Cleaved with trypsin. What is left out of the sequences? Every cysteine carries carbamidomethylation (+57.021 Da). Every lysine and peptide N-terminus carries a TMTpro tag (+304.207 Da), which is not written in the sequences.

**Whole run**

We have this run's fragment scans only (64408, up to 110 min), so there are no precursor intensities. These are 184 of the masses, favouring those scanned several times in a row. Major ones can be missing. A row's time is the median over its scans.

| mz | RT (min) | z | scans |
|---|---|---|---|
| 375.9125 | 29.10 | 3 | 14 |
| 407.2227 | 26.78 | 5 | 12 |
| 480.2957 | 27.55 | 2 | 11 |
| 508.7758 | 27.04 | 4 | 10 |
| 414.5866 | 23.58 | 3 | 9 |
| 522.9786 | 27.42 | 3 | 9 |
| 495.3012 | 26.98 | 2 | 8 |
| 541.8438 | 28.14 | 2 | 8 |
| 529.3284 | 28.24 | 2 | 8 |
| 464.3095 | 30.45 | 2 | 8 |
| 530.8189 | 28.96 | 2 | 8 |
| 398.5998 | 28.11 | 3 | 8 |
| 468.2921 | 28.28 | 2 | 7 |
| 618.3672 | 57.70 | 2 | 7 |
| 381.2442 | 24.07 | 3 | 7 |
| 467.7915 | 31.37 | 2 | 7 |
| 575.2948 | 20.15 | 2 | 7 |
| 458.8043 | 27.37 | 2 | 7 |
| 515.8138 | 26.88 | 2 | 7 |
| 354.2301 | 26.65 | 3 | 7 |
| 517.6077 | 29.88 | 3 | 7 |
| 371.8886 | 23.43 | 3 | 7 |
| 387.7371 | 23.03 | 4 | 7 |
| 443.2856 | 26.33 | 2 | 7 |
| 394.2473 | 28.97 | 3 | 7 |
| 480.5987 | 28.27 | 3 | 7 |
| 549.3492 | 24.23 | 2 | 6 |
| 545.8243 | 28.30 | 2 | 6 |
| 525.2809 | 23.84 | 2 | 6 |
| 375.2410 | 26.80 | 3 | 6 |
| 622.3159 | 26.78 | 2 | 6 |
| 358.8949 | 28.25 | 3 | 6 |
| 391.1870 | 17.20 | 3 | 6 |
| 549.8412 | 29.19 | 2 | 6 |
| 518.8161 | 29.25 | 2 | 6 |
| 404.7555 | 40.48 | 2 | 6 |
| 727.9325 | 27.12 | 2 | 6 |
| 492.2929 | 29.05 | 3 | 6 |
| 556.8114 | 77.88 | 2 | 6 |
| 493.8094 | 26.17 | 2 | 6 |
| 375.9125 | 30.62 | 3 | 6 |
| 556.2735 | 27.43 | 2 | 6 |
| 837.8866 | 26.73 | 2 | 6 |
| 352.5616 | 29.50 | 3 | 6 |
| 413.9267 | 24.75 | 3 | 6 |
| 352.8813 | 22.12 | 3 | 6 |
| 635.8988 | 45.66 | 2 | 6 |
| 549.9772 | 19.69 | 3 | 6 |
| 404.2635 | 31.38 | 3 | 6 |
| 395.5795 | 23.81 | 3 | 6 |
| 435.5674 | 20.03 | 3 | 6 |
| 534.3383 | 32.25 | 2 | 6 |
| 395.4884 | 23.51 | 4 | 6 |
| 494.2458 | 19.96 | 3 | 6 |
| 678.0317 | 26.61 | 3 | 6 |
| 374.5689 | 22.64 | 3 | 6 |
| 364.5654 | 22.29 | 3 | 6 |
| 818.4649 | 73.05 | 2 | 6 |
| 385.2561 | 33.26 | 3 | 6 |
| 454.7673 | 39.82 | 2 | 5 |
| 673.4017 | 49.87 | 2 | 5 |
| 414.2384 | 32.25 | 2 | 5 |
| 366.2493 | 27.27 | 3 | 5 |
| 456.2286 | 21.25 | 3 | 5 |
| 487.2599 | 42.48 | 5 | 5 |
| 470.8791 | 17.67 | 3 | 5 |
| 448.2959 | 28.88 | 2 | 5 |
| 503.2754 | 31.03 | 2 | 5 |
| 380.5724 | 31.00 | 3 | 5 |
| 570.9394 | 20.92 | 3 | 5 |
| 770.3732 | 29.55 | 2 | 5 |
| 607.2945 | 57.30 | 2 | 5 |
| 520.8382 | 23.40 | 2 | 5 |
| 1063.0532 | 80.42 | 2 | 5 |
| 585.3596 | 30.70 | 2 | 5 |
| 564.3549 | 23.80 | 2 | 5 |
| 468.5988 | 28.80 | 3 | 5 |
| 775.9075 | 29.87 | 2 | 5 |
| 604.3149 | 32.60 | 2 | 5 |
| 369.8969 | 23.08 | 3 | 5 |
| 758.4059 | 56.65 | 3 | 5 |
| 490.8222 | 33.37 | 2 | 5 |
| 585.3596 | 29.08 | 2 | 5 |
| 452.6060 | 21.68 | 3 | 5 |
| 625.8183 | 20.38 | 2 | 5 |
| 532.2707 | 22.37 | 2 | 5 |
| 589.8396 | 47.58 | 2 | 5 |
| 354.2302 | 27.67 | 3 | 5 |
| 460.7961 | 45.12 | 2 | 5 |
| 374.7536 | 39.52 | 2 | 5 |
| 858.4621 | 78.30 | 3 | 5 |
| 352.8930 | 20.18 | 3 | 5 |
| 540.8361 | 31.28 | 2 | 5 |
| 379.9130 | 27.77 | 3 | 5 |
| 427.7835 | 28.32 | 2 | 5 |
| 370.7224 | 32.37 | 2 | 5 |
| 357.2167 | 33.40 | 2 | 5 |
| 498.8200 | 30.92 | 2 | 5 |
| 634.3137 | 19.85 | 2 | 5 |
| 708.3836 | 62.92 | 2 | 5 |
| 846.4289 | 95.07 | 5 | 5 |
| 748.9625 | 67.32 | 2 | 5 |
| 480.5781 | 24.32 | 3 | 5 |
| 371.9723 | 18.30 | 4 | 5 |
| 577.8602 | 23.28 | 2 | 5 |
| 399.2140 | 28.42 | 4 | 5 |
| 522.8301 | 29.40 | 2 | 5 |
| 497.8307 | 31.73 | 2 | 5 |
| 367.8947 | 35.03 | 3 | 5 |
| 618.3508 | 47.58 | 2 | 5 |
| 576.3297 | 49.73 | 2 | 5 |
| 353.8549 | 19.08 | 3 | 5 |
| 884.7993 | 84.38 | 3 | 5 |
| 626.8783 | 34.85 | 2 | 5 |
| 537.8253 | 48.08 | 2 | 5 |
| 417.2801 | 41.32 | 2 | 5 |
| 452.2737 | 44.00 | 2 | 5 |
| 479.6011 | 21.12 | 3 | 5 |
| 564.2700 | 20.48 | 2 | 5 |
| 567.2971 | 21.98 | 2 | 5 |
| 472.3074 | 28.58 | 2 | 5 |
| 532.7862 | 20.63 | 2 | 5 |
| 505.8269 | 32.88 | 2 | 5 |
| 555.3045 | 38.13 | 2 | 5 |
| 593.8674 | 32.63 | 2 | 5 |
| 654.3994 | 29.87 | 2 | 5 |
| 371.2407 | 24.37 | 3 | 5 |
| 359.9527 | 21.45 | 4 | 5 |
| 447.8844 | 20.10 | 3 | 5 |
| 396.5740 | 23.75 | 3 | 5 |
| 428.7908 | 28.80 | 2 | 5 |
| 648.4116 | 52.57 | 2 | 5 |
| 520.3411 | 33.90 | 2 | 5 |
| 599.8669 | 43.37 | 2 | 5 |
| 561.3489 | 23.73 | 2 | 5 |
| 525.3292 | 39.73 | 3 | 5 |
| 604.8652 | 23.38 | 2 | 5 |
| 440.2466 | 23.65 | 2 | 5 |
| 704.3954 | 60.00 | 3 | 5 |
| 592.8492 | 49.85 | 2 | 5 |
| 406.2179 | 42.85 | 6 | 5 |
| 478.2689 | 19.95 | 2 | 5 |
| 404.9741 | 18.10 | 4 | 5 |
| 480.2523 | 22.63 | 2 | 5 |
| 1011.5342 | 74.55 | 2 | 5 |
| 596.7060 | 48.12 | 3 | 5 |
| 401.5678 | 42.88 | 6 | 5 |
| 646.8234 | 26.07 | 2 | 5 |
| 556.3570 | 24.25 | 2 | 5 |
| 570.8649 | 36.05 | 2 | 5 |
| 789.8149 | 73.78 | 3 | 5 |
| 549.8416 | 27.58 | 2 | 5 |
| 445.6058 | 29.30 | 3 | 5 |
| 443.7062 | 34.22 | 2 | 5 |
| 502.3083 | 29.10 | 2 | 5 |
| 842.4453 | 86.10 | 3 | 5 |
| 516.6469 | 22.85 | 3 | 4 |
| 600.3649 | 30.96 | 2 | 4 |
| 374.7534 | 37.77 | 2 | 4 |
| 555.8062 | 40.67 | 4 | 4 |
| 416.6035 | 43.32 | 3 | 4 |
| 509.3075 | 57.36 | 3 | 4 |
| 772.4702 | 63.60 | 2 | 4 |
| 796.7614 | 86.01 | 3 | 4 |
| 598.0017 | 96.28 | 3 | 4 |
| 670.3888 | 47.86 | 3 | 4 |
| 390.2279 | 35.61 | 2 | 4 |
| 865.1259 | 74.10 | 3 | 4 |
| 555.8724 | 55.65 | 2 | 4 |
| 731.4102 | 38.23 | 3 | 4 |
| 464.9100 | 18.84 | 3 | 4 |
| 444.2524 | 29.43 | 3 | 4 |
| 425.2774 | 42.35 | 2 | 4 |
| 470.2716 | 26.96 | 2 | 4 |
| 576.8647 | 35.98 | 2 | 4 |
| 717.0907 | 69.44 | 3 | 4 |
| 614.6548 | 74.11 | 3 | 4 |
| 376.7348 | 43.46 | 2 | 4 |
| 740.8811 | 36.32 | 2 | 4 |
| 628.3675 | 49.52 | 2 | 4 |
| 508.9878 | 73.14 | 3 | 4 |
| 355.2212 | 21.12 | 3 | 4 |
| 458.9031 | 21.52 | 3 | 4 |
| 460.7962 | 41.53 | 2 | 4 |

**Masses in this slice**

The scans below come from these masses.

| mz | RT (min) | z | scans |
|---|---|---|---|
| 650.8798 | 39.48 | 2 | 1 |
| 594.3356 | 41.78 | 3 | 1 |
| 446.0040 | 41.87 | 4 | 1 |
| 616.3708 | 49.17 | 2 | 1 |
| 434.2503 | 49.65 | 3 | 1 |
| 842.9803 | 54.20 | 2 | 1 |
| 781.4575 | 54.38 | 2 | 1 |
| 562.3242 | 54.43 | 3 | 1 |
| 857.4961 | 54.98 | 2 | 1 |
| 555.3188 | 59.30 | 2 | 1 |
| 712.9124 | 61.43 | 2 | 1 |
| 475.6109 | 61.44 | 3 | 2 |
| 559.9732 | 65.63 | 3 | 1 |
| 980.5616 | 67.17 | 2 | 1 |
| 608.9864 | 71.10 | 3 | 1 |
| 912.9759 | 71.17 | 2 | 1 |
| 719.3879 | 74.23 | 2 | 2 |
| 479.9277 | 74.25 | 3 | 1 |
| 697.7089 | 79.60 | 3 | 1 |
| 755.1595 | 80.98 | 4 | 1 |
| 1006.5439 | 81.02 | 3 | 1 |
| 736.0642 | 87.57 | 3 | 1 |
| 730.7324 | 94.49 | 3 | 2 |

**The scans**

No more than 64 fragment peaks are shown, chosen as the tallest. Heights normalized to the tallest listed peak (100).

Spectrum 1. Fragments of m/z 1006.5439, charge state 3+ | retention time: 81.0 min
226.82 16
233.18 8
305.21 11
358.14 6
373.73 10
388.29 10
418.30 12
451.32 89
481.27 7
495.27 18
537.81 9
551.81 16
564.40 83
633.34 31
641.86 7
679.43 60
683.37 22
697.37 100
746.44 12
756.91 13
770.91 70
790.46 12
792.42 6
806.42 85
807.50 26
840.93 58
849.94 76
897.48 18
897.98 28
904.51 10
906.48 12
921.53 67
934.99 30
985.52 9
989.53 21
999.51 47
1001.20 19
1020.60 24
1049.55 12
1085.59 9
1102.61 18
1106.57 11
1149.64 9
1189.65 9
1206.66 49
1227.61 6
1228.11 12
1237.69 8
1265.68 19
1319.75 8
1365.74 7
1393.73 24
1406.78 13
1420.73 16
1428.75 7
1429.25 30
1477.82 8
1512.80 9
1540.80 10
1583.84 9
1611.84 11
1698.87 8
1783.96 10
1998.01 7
Peak assignments: 451.32 y1 +K, 564.40 y2 +L, 679.43 y3 +D, 921.53 y5 +NQ, 1020.60 y6 +V, 1149.64 y7 +E, 1206.66 y8 +G, 1319.75 y9 +I, 1406.78 y10 +S, 1477.82 y11 +A, 418.30 b1 +I, 746.44 b4 +GRD, 373.73 b4^2, 989.53 b6 +NE, 495.27 b6^2, 1102.61 b7 +I, 551.81 b7^2, 1265.68 b8 +Y, 633.34 b8^2, 1393.73 b9 +Q, 697.37 b9^2, 1540.80 b10 +F, 770.91 b10^2, 1611.84 b11 +A, 806.42 b11^2, 1698.87 b12 +S, 849.94 b12^2, 906.48 b13^2 +I, 934.99 b14^2 +G, 1998.01 b15 +E, 999.51 b15^2, 1227.61 b19^2, 790.46 y4-NH3, 904.51 y5-NH3, 1189.65 y8-NH3, 1085.59 b7-NH3, 840.93 b12-H2O^2, 897.48 b13-H2O^2, 1237.69 a8, 1365.74 a9, 1512.80 a10, 1583.84 a11, 358.14 int(NQD), 305.21 tag ion, 897.98 b13-H2O^2 M+1, 1228.11 b19^2 M+1
Candidate peptides:
1) IGRDNEIYQFASIGEVNQDLK | 0.99

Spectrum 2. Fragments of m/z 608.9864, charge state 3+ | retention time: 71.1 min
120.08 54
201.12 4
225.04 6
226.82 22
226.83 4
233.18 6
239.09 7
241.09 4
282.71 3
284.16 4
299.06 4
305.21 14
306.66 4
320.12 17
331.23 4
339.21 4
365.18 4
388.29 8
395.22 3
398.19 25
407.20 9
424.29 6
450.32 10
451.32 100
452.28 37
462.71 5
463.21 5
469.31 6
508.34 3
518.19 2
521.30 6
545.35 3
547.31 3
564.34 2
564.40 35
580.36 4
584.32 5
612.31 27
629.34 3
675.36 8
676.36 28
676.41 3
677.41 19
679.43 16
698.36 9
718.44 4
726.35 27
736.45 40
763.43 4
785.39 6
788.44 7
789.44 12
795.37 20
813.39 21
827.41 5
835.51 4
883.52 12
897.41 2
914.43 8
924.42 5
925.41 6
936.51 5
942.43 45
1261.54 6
Peak assignments: 451.32 y1 +K, 564.40 y2 +L, 282.71 y2^2, 679.43 y3 +D, 736.45 y4 +G, 883.52 y5 +F, 452.28 b1 +F, 612.31 b2 +C, 726.35 b3 +N, 813.39 b4 +S, 942.43 b5 +E, 1261.54 b8 +FGD, 718.44 y4-H2O, 795.37 b4-H2O, 924.42 b5-H2O, 925.41 b5-NH3, 424.29 a1, 584.32 a2, 698.36 a3, 785.39 a4, 914.43 a5, 320.12 int(FGD), 120.08 imm F, 305.21 tag ion
Candidate peptides:
1) FCNSEFGDLK | 0.99

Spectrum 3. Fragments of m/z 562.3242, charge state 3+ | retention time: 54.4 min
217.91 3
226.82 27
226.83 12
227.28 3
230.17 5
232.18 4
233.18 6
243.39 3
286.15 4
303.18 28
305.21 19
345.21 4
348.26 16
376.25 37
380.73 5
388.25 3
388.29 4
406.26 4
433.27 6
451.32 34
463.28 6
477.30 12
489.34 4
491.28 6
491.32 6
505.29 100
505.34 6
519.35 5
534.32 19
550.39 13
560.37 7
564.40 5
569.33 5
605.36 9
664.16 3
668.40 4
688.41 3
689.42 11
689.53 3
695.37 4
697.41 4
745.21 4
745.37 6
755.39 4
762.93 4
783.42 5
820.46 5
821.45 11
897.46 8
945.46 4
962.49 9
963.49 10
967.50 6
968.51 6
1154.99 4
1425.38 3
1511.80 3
Peak assignments: 451.32 y1 +K, 550.39 y2 +V, 376.25 b1 +A, 489.34 b2 +L, 560.37 b3 +A, 689.42 b4 +E, 348.26 a1, 305.21 tag ion
Candidate peptides:
1) ALAEAGCSAVK | 0.99

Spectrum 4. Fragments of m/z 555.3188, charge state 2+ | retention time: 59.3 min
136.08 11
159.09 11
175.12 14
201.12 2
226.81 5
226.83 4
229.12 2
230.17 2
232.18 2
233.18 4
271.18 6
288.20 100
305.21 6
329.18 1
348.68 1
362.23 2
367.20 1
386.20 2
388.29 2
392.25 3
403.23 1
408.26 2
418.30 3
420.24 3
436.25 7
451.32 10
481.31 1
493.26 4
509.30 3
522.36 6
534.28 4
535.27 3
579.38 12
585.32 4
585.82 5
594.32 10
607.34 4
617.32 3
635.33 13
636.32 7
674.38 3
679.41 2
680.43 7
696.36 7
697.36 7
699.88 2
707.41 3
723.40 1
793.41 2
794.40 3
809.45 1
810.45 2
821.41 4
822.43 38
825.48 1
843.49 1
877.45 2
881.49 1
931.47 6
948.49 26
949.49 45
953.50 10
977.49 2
Peak assignments: 175.12 y1 +R, 288.20 y2 +L, 403.23 y3 +D, 674.38 y6 +GTI, 436.25 b1 +M, 594.32 b3 +GT, 707.41 b4 +I, 822.43 b5 +D, 271.18 y2-NH3, 386.20 y3-NH3, 408.26 a1, 679.41 a4, 201.12 int(ID-CO), 229.12 int(ID), 305.21 tag ion
Candidate peptides:
1) MGTIDLR | 0.90
Likely interfering peptide: DNTWYTGAK [z=3] - 451.32 y1, 522.36 y2, 534.28 b2, 579.38 y3, 635.33 b3, 680.43 y4, 821.41 b4, 843.49 y5

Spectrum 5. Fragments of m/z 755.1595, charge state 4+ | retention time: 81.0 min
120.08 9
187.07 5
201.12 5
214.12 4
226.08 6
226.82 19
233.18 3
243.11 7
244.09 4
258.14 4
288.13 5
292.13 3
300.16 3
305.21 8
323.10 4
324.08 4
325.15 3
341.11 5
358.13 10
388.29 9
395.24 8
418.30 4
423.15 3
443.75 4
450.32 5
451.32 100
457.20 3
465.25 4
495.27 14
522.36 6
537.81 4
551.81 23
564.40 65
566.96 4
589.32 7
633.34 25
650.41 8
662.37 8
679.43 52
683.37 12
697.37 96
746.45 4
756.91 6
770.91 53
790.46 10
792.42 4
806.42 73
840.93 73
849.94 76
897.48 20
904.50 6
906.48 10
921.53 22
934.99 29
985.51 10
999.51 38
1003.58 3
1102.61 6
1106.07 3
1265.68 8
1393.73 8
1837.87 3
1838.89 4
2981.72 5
Same neutral mass as scan 1, at another charge and at about the same time. The peaks in common include scan 1's b12^2, b13^2, b14^2, b15^2, y1, y2, y3 and y5.
Peak assignments: 451.32 y1 +K, 564.40 y2 +L, 679.43 y3 +D, 921.53 y5 +NQ, 418.30 b1 +I, 746.45 b4 +GRD, 495.27 b6^2 +NE, 1102.61 b7 +I, 551.81 b7^2, 1265.68 b8 +Y, 633.34 b8^2, 1393.73 b9 +Q, 697.37 b9^2, 770.91 b10^2 +F, 806.42 b11^2 +A, 849.94 b12^2 +S, 906.48 b13^2 +I, 934.99 b14^2 +G, 999.51 b15^2 +E, 1106.07 b17^2 +VN, 790.46 y4-NH3, 395.24 y4-H2O^2, 904.50 y5-NH3, 1003.58 y6-NH3, 840.93 b12-H2O^2, 897.48 b13-H2O^2, 187.07 int(GE), 201.12 int(SI), 214.12 int(VN), 226.08 int(NE-H2O), 243.11 int(NQ), 244.09 int(NE), 258.14 int(SIG), 292.13 int(YQ), 300.16 int(IGE), 358.13 int(NQD), 457.20 int(VNQD), 120.08 imm F, 305.21 tag ion
Candidate peptides:
1) IGRDNEIYQFASIGEVNQDLK | 0.99

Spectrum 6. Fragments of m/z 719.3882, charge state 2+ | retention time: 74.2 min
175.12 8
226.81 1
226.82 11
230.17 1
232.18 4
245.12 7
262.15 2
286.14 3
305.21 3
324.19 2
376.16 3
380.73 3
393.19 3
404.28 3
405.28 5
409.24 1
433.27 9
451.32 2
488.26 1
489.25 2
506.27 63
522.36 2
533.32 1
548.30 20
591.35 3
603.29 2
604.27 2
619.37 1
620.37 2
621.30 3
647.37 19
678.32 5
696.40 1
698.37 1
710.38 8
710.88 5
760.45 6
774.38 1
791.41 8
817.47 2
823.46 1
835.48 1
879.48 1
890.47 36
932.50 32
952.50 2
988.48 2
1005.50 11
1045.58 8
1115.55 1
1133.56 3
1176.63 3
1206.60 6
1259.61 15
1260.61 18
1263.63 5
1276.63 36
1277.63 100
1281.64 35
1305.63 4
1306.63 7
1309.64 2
Peak assignments: 175.12 y1 +R, 262.15 y2 +S, 393.19 y3 +M, 506.27 y4 +L, 621.30 y5 +D, 678.32 y6 +G, 791.41 y7 +L, 890.47 y8 +V, 1005.50 y9 +D, 433.27 b1 +Q, 548.30 b2 +D, 647.37 b3 +V, 760.45 b4 +L, 817.47 b5 +G, 932.50 b6 +D, 1045.58 b7 +L, 1176.63 b8 +M, 245.12 y2-NH3, 376.16 y3-NH3, 488.26 y4-H2O, 489.25 y4-NH3, 603.29 y5-H2O, 604.27 y5-NH3, 774.38 y7-NH3, 988.48 y9-NH3, 405.28 a1, 619.37 a3, 710.38 p-H2O^2, 710.88 p-NH3^2, 286.14 int(LGD), 305.21 tag ion
Candidate peptides:
1) QDVLGDLMSR | 0.99

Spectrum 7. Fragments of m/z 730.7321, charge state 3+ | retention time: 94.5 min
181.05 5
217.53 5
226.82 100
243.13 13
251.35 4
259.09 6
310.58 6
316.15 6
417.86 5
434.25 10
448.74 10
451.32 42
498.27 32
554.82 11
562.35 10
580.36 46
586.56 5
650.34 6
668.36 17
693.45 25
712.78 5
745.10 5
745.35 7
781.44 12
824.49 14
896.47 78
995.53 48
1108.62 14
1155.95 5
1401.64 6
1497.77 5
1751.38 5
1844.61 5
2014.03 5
Peak assignments: 451.32 y1 +K, 580.36 y2 +E, 693.45 y3 +L, 824.49 y4 +M, 434.25 b1 +E, 668.36 b3 +FS, 781.44 b4 +I, 896.47 b5 +D, 995.53 b6 +V, 1108.62 b7 +L, 562.35 y2-H2O, 650.34 b3-H2O, 243.13 int(LE), 259.09 int(EE), 316.15 int(SID)
Candidate peptides:
1) EFSIDVLEEMLEK | 0.99

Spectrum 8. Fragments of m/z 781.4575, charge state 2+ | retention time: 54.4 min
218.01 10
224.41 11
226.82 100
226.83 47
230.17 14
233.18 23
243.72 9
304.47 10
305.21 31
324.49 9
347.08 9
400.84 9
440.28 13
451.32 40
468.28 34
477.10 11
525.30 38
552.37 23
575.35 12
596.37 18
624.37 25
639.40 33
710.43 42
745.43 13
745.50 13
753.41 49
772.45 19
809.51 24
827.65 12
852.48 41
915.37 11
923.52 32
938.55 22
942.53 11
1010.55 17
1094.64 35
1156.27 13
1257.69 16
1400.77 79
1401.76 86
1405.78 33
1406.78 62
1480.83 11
Peak assignments: 451.32 y1 +K, 552.37 y2 +T, 639.40 y3 +S, 710.43 y4 +A, 809.51 y5 +V, 938.55 y6 +E, 1094.64 y8 +GV, 468.28 b1 +Y, 525.30 b2 +G, 624.37 b3 +V, 753.41 b4 +E, 852.48 b5 +V, 923.52 b6 +A, 1010.55 b7 +S, 440.28 a1, 596.37 a3, 772.45 p-H2O^2, 305.21 tag ion
Candidate peptides:
1) YGVEVASTK | 0.99

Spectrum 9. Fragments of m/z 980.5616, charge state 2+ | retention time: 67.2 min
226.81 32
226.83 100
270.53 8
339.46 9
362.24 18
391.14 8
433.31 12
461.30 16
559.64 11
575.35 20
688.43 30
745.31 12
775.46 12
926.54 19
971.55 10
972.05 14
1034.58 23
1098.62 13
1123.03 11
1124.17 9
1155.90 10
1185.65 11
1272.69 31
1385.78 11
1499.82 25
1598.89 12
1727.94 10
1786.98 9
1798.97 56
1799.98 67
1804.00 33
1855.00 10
Peak assignments: 926.54 y8, 1098.62 y10 +TA, 1185.65 y11 +S, 1272.69 y12 +S, 1385.78 y13 +I, 1499.82 y14 +N, 1598.89 y15 +V, 362.24 b1 +G, 461.30 b2 +V, 575.35 b3 +N, 688.43 b4 +I, 775.46 b5 +S, 1034.58 b8 +STA, 433.31 a2, 971.55 p-H2O^2, 972.05 p-NH3^2
Candidate peptides:
1) GVNISSTAPTVNQVLR | 0.90

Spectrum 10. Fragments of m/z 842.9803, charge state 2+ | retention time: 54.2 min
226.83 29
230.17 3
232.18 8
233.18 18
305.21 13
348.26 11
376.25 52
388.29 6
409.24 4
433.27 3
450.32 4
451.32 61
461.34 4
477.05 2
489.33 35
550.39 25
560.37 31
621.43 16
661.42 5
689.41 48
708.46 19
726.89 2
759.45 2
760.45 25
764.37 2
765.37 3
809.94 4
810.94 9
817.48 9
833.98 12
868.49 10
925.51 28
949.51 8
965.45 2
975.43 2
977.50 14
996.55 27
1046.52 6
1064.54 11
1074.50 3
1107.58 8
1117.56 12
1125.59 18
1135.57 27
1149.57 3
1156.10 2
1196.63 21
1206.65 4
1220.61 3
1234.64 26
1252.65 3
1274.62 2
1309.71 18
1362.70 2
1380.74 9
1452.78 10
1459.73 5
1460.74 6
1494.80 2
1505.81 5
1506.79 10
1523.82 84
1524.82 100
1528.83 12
The same neutral mass as scan 3, at another charge and at about the same time. Shared peaks include scan 3's b1, b2, b3, b4, y1 and y2.
Peak assignments: 451.32 y1 +K, 550.39 y2 +V, 621.43 y3 +A, 708.46 y4 +S, 868.49 y5 +C, 925.51 y6 +G, 996.55 y7 +A, 1125.59 y8 +E, 1196.63 y9 +A, 1309.71 y10 +L, 376.25 b1 +A, 489.33 b2 +L, 560.37 b3 +A, 689.41 b4 +E, 760.45 b5 +A, 817.48 b6 +G, 977.50 b7 +C, 1064.54 b8 +S, 1135.57 b9 +A, 1234.64 b10 +V, 1107.58 y8-H2O, 1046.52 b8-H2O, 1117.56 b9-H2O, 348.26 a1, 461.34 a2, 661.42 a4, 949.51 a7, 1206.65 a10, 833.98 p-H2O^2, 305.21 tag ion
Candidate peptides:
1) ALAEAGCSAVK | 0.99

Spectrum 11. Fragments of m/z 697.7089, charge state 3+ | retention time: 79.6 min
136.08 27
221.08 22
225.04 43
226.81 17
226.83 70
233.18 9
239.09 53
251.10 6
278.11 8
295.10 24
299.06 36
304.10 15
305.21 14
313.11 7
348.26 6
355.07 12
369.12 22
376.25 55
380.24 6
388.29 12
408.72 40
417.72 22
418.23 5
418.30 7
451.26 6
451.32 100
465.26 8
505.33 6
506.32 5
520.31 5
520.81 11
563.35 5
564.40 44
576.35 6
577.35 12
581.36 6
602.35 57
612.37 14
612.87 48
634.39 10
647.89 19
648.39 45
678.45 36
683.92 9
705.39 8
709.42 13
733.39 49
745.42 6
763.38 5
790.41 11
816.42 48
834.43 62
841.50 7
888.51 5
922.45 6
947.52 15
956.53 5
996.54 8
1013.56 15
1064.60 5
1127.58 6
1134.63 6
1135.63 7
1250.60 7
Peak assignments: 451.32 y1 +K, 564.40 y2 +L, 678.45 y3 +N, 841.50 y4 +Y, 956.53 y5 +D, 1013.56 y6 +G, 376.25 b1 +A, 602.35 b3 +PE, 733.39 b4 +M, 834.43 b5 +T, 947.52 b6 +I, 1250.60 b9 +MGD, 996.54 y6-NH3, 1127.58 y7-NH3, 816.42 b5-H2O, 348.26 a1, 705.39 a4, 278.11 int(YN), 304.10 int(MGD), 136.08 imm Y, 305.21 tag ion
Candidate peptides:
1) APEMTIMGDYNLK | 0.99

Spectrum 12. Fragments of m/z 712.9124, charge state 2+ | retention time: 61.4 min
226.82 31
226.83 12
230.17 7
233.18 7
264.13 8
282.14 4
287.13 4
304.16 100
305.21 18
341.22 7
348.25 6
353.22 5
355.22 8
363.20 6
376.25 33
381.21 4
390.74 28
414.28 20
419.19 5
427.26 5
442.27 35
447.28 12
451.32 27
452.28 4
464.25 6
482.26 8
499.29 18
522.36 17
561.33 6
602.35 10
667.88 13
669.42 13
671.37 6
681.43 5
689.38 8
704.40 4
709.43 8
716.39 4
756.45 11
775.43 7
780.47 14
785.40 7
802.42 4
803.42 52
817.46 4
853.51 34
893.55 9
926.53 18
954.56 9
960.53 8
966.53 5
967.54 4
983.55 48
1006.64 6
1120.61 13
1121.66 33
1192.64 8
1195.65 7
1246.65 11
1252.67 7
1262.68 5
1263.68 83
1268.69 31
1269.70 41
Peak assignments: 304.16 y2 +ER, 419.19 y3 +D, 716.39 y6 +ALI, 926.53 y8 +PL, 983.55 y9 +G, 442.27 b1 +H, 499.29 b2 +G, 709.43 b4 +PL, 780.47 b5 +A, 390.74 b5^2, 893.55 b6 +L, 447.28 b6^2, 1006.64 b7 +I, 1121.66 b8 +D, 561.33 b8^2, 287.13 y2-NH3, 966.53 y9-NH3, 414.28 a1, 681.43 a4, 305.21 tag ion
Candidate peptides:
1) HGPLALIDER | 0.99

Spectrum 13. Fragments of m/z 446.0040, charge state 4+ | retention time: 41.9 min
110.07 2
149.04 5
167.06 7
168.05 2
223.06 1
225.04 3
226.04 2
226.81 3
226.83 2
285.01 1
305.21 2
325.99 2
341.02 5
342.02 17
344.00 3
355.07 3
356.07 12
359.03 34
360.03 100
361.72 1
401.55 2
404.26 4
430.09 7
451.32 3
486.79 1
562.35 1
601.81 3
Peak assignments: 451.32 y1 +K, 361.72 b3^2 +RFN, 486.79 b5^2 +IH, 601.81 b7^2 +DD, 401.55 b7^3, 562.35 y2-NH3, 110.07 imm H, 305.21 tag ion
Candidate peptides:
1) RFNIHDDQK | 0.90

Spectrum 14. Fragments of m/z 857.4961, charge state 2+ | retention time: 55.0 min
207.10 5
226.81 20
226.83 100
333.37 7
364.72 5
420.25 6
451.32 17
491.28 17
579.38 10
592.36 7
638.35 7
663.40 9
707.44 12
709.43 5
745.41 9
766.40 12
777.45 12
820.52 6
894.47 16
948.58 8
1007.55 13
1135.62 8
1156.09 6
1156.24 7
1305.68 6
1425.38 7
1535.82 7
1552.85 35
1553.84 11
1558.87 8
Peak assignments: 451.32 y1 +K, 579.38 y2 +Q, 707.44 y3 +Q, 820.52 y4 +I, 948.58 y5 +Q, 491.28 b2 +AD, 638.35 b3 +F, 766.40 b4 +Q, 894.47 b5 +Q, 1007.55 b6 +I, 1135.62 b7 +Q
Candidate peptides:
1) ADFQQIQQK | 0.99

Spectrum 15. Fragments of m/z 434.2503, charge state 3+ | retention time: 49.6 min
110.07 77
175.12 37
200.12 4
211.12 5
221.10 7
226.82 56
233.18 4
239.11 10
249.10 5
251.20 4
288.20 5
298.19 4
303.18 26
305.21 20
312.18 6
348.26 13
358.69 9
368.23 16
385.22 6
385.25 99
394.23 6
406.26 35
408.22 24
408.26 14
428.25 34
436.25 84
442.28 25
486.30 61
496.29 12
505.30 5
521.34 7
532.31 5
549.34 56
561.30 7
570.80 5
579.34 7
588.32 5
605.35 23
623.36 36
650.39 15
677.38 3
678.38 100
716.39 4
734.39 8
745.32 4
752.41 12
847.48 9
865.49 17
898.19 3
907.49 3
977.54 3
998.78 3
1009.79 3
Peak assignments: 175.12 y1 +R, 288.20 y2 +I, 385.25 y3 +P, 486.30 y4 +T, 623.36 y5 +H, 312.18 y5^2, 752.41 y6 +Q(deam), 865.49 y7 +L, 436.25 b1 +M, 549.34 b2 +L, 678.38 b3 +Q(deam), 408.22 b4^2 +H, 368.23 y3-NH3, 605.35 y5-H2O, 303.18 y5-H2O^2, 734.39 y6-H2O, 847.48 y7-H2O, 408.26 a1, 521.34 a2, 650.39 a3, 428.25 p-H2O^3, 211.12 int(HT-CO), 221.10 int(HT-H2O), 239.11 int(HT), 110.07 imm H, 305.21 tag ion
Candidate peptides:
1) MLQ(deam)HTPIR | 0.99

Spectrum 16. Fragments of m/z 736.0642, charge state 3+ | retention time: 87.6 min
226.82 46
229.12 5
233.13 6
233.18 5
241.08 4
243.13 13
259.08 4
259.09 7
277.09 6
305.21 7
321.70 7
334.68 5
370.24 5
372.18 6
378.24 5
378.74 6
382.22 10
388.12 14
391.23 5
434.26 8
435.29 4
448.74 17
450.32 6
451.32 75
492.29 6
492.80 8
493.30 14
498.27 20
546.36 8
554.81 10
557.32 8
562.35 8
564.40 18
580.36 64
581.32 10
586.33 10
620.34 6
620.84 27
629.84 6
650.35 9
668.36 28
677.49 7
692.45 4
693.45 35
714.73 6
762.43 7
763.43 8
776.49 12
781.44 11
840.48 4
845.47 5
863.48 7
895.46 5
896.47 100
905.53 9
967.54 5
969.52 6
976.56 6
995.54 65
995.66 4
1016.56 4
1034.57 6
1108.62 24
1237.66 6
Compared with scan 7, the neutral mass is about 16.00 Da heavier. The peaks in common include scan 7's b3, b4, b5, b6, b7, y1, y2 and y3. Moved by the same mass: that scan's y4 to 840.48.
Peak assignments: 451.32 y1 +K, 580.36 y2 +E, 693.45 y3 +L, 840.48 y4 +M(ox), 969.52 y5 +E, 434.26 b1 +E, 668.36 b3 +FS, 781.44 b4 +I, 896.47 b5 +D, 995.54 b6 +V, 1108.62 b7 +L, 1237.66 b8 +E, 562.35 y2-H2O, 776.49 y4-CH4SO, 905.53 y5-CH4SO, 1034.57 y6-CH4SO, 650.35 b3-H2O, 763.43 b4-H2O, 967.54 a6, 714.73 p-CH4SO^3, 229.12 int(ID), 241.08 int(EE-H2O), 243.13 int(LE), 259.08 int(EM(ox)-H2O), 259.09 int(EE), 277.09 int(EM(ox)), 372.18 int(LEE), 305.21 tag ion
Candidate peptides:
1) EFSIDVLEEM(ox)LEK | 0.99

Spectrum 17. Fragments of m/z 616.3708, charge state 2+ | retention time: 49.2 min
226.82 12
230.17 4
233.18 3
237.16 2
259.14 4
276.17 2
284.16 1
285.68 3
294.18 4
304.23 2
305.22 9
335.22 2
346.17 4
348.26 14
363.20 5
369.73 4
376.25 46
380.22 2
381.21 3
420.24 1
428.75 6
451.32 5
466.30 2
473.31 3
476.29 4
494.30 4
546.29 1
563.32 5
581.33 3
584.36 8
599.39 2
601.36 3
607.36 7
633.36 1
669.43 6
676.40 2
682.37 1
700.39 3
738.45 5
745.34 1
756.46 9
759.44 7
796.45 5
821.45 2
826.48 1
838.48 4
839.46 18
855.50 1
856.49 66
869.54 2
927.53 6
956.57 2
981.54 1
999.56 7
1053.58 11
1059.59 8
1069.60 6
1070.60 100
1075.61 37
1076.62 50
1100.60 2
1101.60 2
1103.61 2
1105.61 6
Peak assignments: 276.17 y2 +TR, 363.20 y3 +S, 476.29 y4 +I, 563.32 y5 +S, 759.44 y7 +PV, 380.22 y7^2, 856.49 y8 +P, 428.75 y8^2, 376.25 b1 +A, 473.31 b2 +P, 669.43 b4 +PV, 756.46 b5 +S, 869.54 b6 +I, 956.57 b7 +S, 259.14 y2-NH3, 346.17 y3-NH3, 546.29 y5-NH3, 838.48 y8-H2O, 839.46 y8-NH3, 738.45 b5-H2O, 348.26 a1, 607.36 p-H2O^2, 284.16 int(PVS), 294.18 int(PPV), 381.21 int(PPVS), 494.30 int(PPVSI), 581.33 int(PPVSIS), 305.22 tag ion
Candidate peptides:
1) APPVSISTR | 0.99

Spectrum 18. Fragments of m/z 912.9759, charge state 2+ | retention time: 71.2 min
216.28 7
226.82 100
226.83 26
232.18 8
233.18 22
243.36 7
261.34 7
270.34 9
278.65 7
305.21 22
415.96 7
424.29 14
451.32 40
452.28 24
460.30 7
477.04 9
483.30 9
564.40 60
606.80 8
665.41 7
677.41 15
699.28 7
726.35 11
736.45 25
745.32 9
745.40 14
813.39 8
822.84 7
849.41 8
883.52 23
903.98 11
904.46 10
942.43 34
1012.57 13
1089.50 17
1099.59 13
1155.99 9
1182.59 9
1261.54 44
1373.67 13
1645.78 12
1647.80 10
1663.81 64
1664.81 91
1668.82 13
Same neutral mass as scan 2, in a different charge state and at about the same time. Shared peaks include that scan's b3, b4, b5, b8, y1, y2, y4 and y5.
Peak assignments: 451.32 y1 +K, 564.40 y2 +L, 736.45 y4 +GD, 883.52 y5 +F, 1012.57 y6 +E, 1099.59 y7 +S, 1373.67 y9 +CN, 452.28 b1 +F, 726.35 b3 +CN, 813.39 b4 +S, 942.43 b5 +E, 1089.50 b6 +F, 1261.54 b8 +GD, 424.29 a1, 903.98 p-H2O^2, 904.46 p-NH3^2, 305.21 tag ion
Candidate peptides:
1) FCNSEFGDLK | 0.99

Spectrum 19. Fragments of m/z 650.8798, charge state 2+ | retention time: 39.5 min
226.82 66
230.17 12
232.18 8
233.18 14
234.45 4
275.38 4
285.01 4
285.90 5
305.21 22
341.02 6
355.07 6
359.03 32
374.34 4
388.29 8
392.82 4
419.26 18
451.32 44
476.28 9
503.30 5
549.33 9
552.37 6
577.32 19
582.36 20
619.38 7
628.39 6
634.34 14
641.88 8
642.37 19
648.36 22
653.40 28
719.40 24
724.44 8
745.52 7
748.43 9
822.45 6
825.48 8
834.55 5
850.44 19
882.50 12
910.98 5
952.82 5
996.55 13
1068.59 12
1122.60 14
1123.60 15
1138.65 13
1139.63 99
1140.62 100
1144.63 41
Peak assignments: 451.32 y1 +K, 582.36 y2 +M, 653.40 y3 +A, 825.48 y5 +TA, 882.50 y6 +G, 419.26 b1 +N, 476.28 b2 +G, 577.32 b3 +T, 648.36 b4 +A, 719.40 b5 +A, 850.44 b6 +M, 549.33 a3, 822.45 a6, 641.88 p-H2O^2, 642.37 p-NH3^2, 305.21 tag ion
Candidate peptides:
1) NGTAAMK | 0.99

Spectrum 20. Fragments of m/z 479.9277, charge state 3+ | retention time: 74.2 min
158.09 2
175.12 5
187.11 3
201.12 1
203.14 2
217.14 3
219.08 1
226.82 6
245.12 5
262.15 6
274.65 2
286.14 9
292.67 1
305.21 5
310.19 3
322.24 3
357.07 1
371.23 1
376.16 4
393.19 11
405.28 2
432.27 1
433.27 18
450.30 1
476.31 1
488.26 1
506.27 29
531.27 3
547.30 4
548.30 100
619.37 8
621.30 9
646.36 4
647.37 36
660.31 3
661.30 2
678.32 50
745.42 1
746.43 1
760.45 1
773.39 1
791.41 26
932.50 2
Same neutral mass as scan 6, at another charge and at about the same time. Shared peaks include scan 6's b6, y1, y2, y3, y4, y5, y6 and y7.
Peak assignments: 175.12 y1 +R, 262.15 y2 +S, 393.19 y3 +M, 506.27 y4 +L, 621.30 y5 +D, 678.32 y6 +G, 791.41 y7 +L, 433.27 b1 +Q, 548.30 b2 +D, 647.37 b3 +V, 760.45 b4 +L, 932.50 b6 +GD, 158.09 y1-NH3, 245.12 y2-NH3, 376.16 y3-NH3, 488.26 y4-H2O, 660.31 y6-H2O, 661.30 y6-NH3, 773.39 y7-H2O, 531.27 b2-NH3, 405.28 a1, 619.37 a3, 219.08 int(MS), 286.14 int(LGD), 305.21 tag ion
Candidate peptides:
1) QDVLGDLMSR | 0.99

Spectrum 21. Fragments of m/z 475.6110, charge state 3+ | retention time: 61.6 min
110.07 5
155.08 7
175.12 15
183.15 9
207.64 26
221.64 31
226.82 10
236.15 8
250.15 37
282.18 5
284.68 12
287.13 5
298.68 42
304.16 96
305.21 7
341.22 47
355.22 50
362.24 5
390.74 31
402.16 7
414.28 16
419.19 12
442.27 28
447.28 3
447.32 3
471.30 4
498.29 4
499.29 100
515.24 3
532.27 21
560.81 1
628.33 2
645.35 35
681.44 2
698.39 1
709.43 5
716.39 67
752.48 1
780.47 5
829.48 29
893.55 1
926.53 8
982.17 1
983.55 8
Same neutral mass as scan 12, at another charge and at about the same time. Recurring here: scan 12's b5^2, b6, b6^2, y2, y3, y6, y8 and y9.
Peak assignments: 175.12 y1 +R, 304.16 y2 +E, 419.19 y3 +D, 532.27 y4 +I, 645.35 y5 +L, 716.39 y6 +A, 829.48 y7 +L, 926.53 y8 +P, 983.55 y9 +G, 442.27 b1 +H, 221.64 b1^2, 499.29 b2 +G, 250.15 b2^2, 298.68 b3^2 +P, 709.43 b4 +L, 355.22 b4^2, 780.47 b5 +A, 390.74 b5^2, 893.55 b6 +L, 447.28 b6^2, 287.13 y2-NH3, 402.16 y3-NH3, 515.24 y4-NH3, 628.33 y5-NH3, 698.39 y6-H2O, 414.28 a1, 471.30 a2, 681.44 a4, 752.48 a5, 155.08 int(GP), 282.18 int(PLA), 110.07 imm H, 305.21 tag ion
Candidate peptides:
1) HGPLALIDER | 0.99

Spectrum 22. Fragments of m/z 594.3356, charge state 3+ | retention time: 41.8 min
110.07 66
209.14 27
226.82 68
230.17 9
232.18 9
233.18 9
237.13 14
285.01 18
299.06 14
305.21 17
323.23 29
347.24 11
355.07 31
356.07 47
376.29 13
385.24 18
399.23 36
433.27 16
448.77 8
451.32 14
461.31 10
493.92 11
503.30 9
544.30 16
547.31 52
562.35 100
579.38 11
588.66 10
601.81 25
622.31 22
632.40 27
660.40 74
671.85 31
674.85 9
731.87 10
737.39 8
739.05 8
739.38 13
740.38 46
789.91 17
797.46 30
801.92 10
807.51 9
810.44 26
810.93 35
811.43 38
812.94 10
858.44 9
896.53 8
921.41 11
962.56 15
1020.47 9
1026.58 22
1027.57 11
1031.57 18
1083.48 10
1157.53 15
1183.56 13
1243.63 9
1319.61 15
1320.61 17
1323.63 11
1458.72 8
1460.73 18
Peak assignments: 451.32 y1 +K, 579.38 y2 +Q, 461.31 b1 +R, 544.30 b6^2, 601.81 b7^2 +D, 562.35 y2-NH3, 588.66 p-NH3^3, 110.07 imm H, 305.21 tag ion
Candidate peptides:
1) RFNIHDDQK | 0.95

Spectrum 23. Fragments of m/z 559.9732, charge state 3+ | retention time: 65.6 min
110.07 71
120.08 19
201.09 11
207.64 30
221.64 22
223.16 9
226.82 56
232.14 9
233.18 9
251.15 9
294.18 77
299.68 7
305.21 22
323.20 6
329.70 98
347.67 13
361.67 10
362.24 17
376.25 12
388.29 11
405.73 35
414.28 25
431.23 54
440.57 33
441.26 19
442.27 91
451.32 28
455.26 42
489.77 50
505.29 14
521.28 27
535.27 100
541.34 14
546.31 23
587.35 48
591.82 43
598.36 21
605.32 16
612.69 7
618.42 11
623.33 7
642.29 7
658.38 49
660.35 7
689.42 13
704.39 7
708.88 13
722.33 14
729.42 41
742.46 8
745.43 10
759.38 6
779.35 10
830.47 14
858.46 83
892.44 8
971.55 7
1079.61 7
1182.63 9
Peak assignments: 442.27 b1 +H, 221.64 b1^2, 541.34 b2 +V, 598.36 b3 +G, 299.68 b3^2, 405.73 b5^2 +PD, 455.26 b6^2 +V, 535.27 b7^2 +C, 1182.63 b8 +L, 591.82 b8^2, 660.35 b9^2 +H, 414.28 a1, 722.33 int(PDVCLH), 110.07 imm H, 305.21 tag ion
Candidate peptides:
1) HVGPDVCLHLVGA | 0.99

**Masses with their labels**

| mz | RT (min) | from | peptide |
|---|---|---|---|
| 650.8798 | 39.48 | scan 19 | NGTAAMK |
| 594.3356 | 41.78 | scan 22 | RFNIHDDQK |
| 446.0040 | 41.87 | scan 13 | RFNIHDDQK |
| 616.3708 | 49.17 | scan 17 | APPVSISTR |
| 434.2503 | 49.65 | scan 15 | MLQ(deam)HTPIR |
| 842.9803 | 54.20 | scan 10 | ALAEAGCSAVK |
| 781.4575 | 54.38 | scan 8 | YGVEVASTK |
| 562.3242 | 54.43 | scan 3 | ALAEAGCSAVK |
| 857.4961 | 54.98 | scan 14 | ADFQQIQQK |
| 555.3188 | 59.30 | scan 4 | MGTIDLR |
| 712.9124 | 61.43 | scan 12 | HGPLALIDER |
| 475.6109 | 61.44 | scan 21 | HGPLALIDER |
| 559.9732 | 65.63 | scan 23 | HVGPDVCLHLVGA |
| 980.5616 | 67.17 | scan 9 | GVNISSTAPTVNQVLR |
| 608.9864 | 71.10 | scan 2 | FCNSEFGDLK |
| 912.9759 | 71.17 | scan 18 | FCNSEFGDLK |
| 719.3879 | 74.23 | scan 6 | QDVLGDLMSR |
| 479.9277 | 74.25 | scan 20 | QDVLGDLMSR |
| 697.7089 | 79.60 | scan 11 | APEMTIMGDYNLK |
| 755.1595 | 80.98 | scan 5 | IGRDNEIYQFASIGEVNQDLK |
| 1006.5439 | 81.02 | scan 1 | IGRDNEIYQFASIGEVNQDLK |
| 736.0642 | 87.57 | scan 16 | EFSIDVLEEM(ox)LEK |
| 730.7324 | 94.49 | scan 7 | EFSIDVLEEMLEK |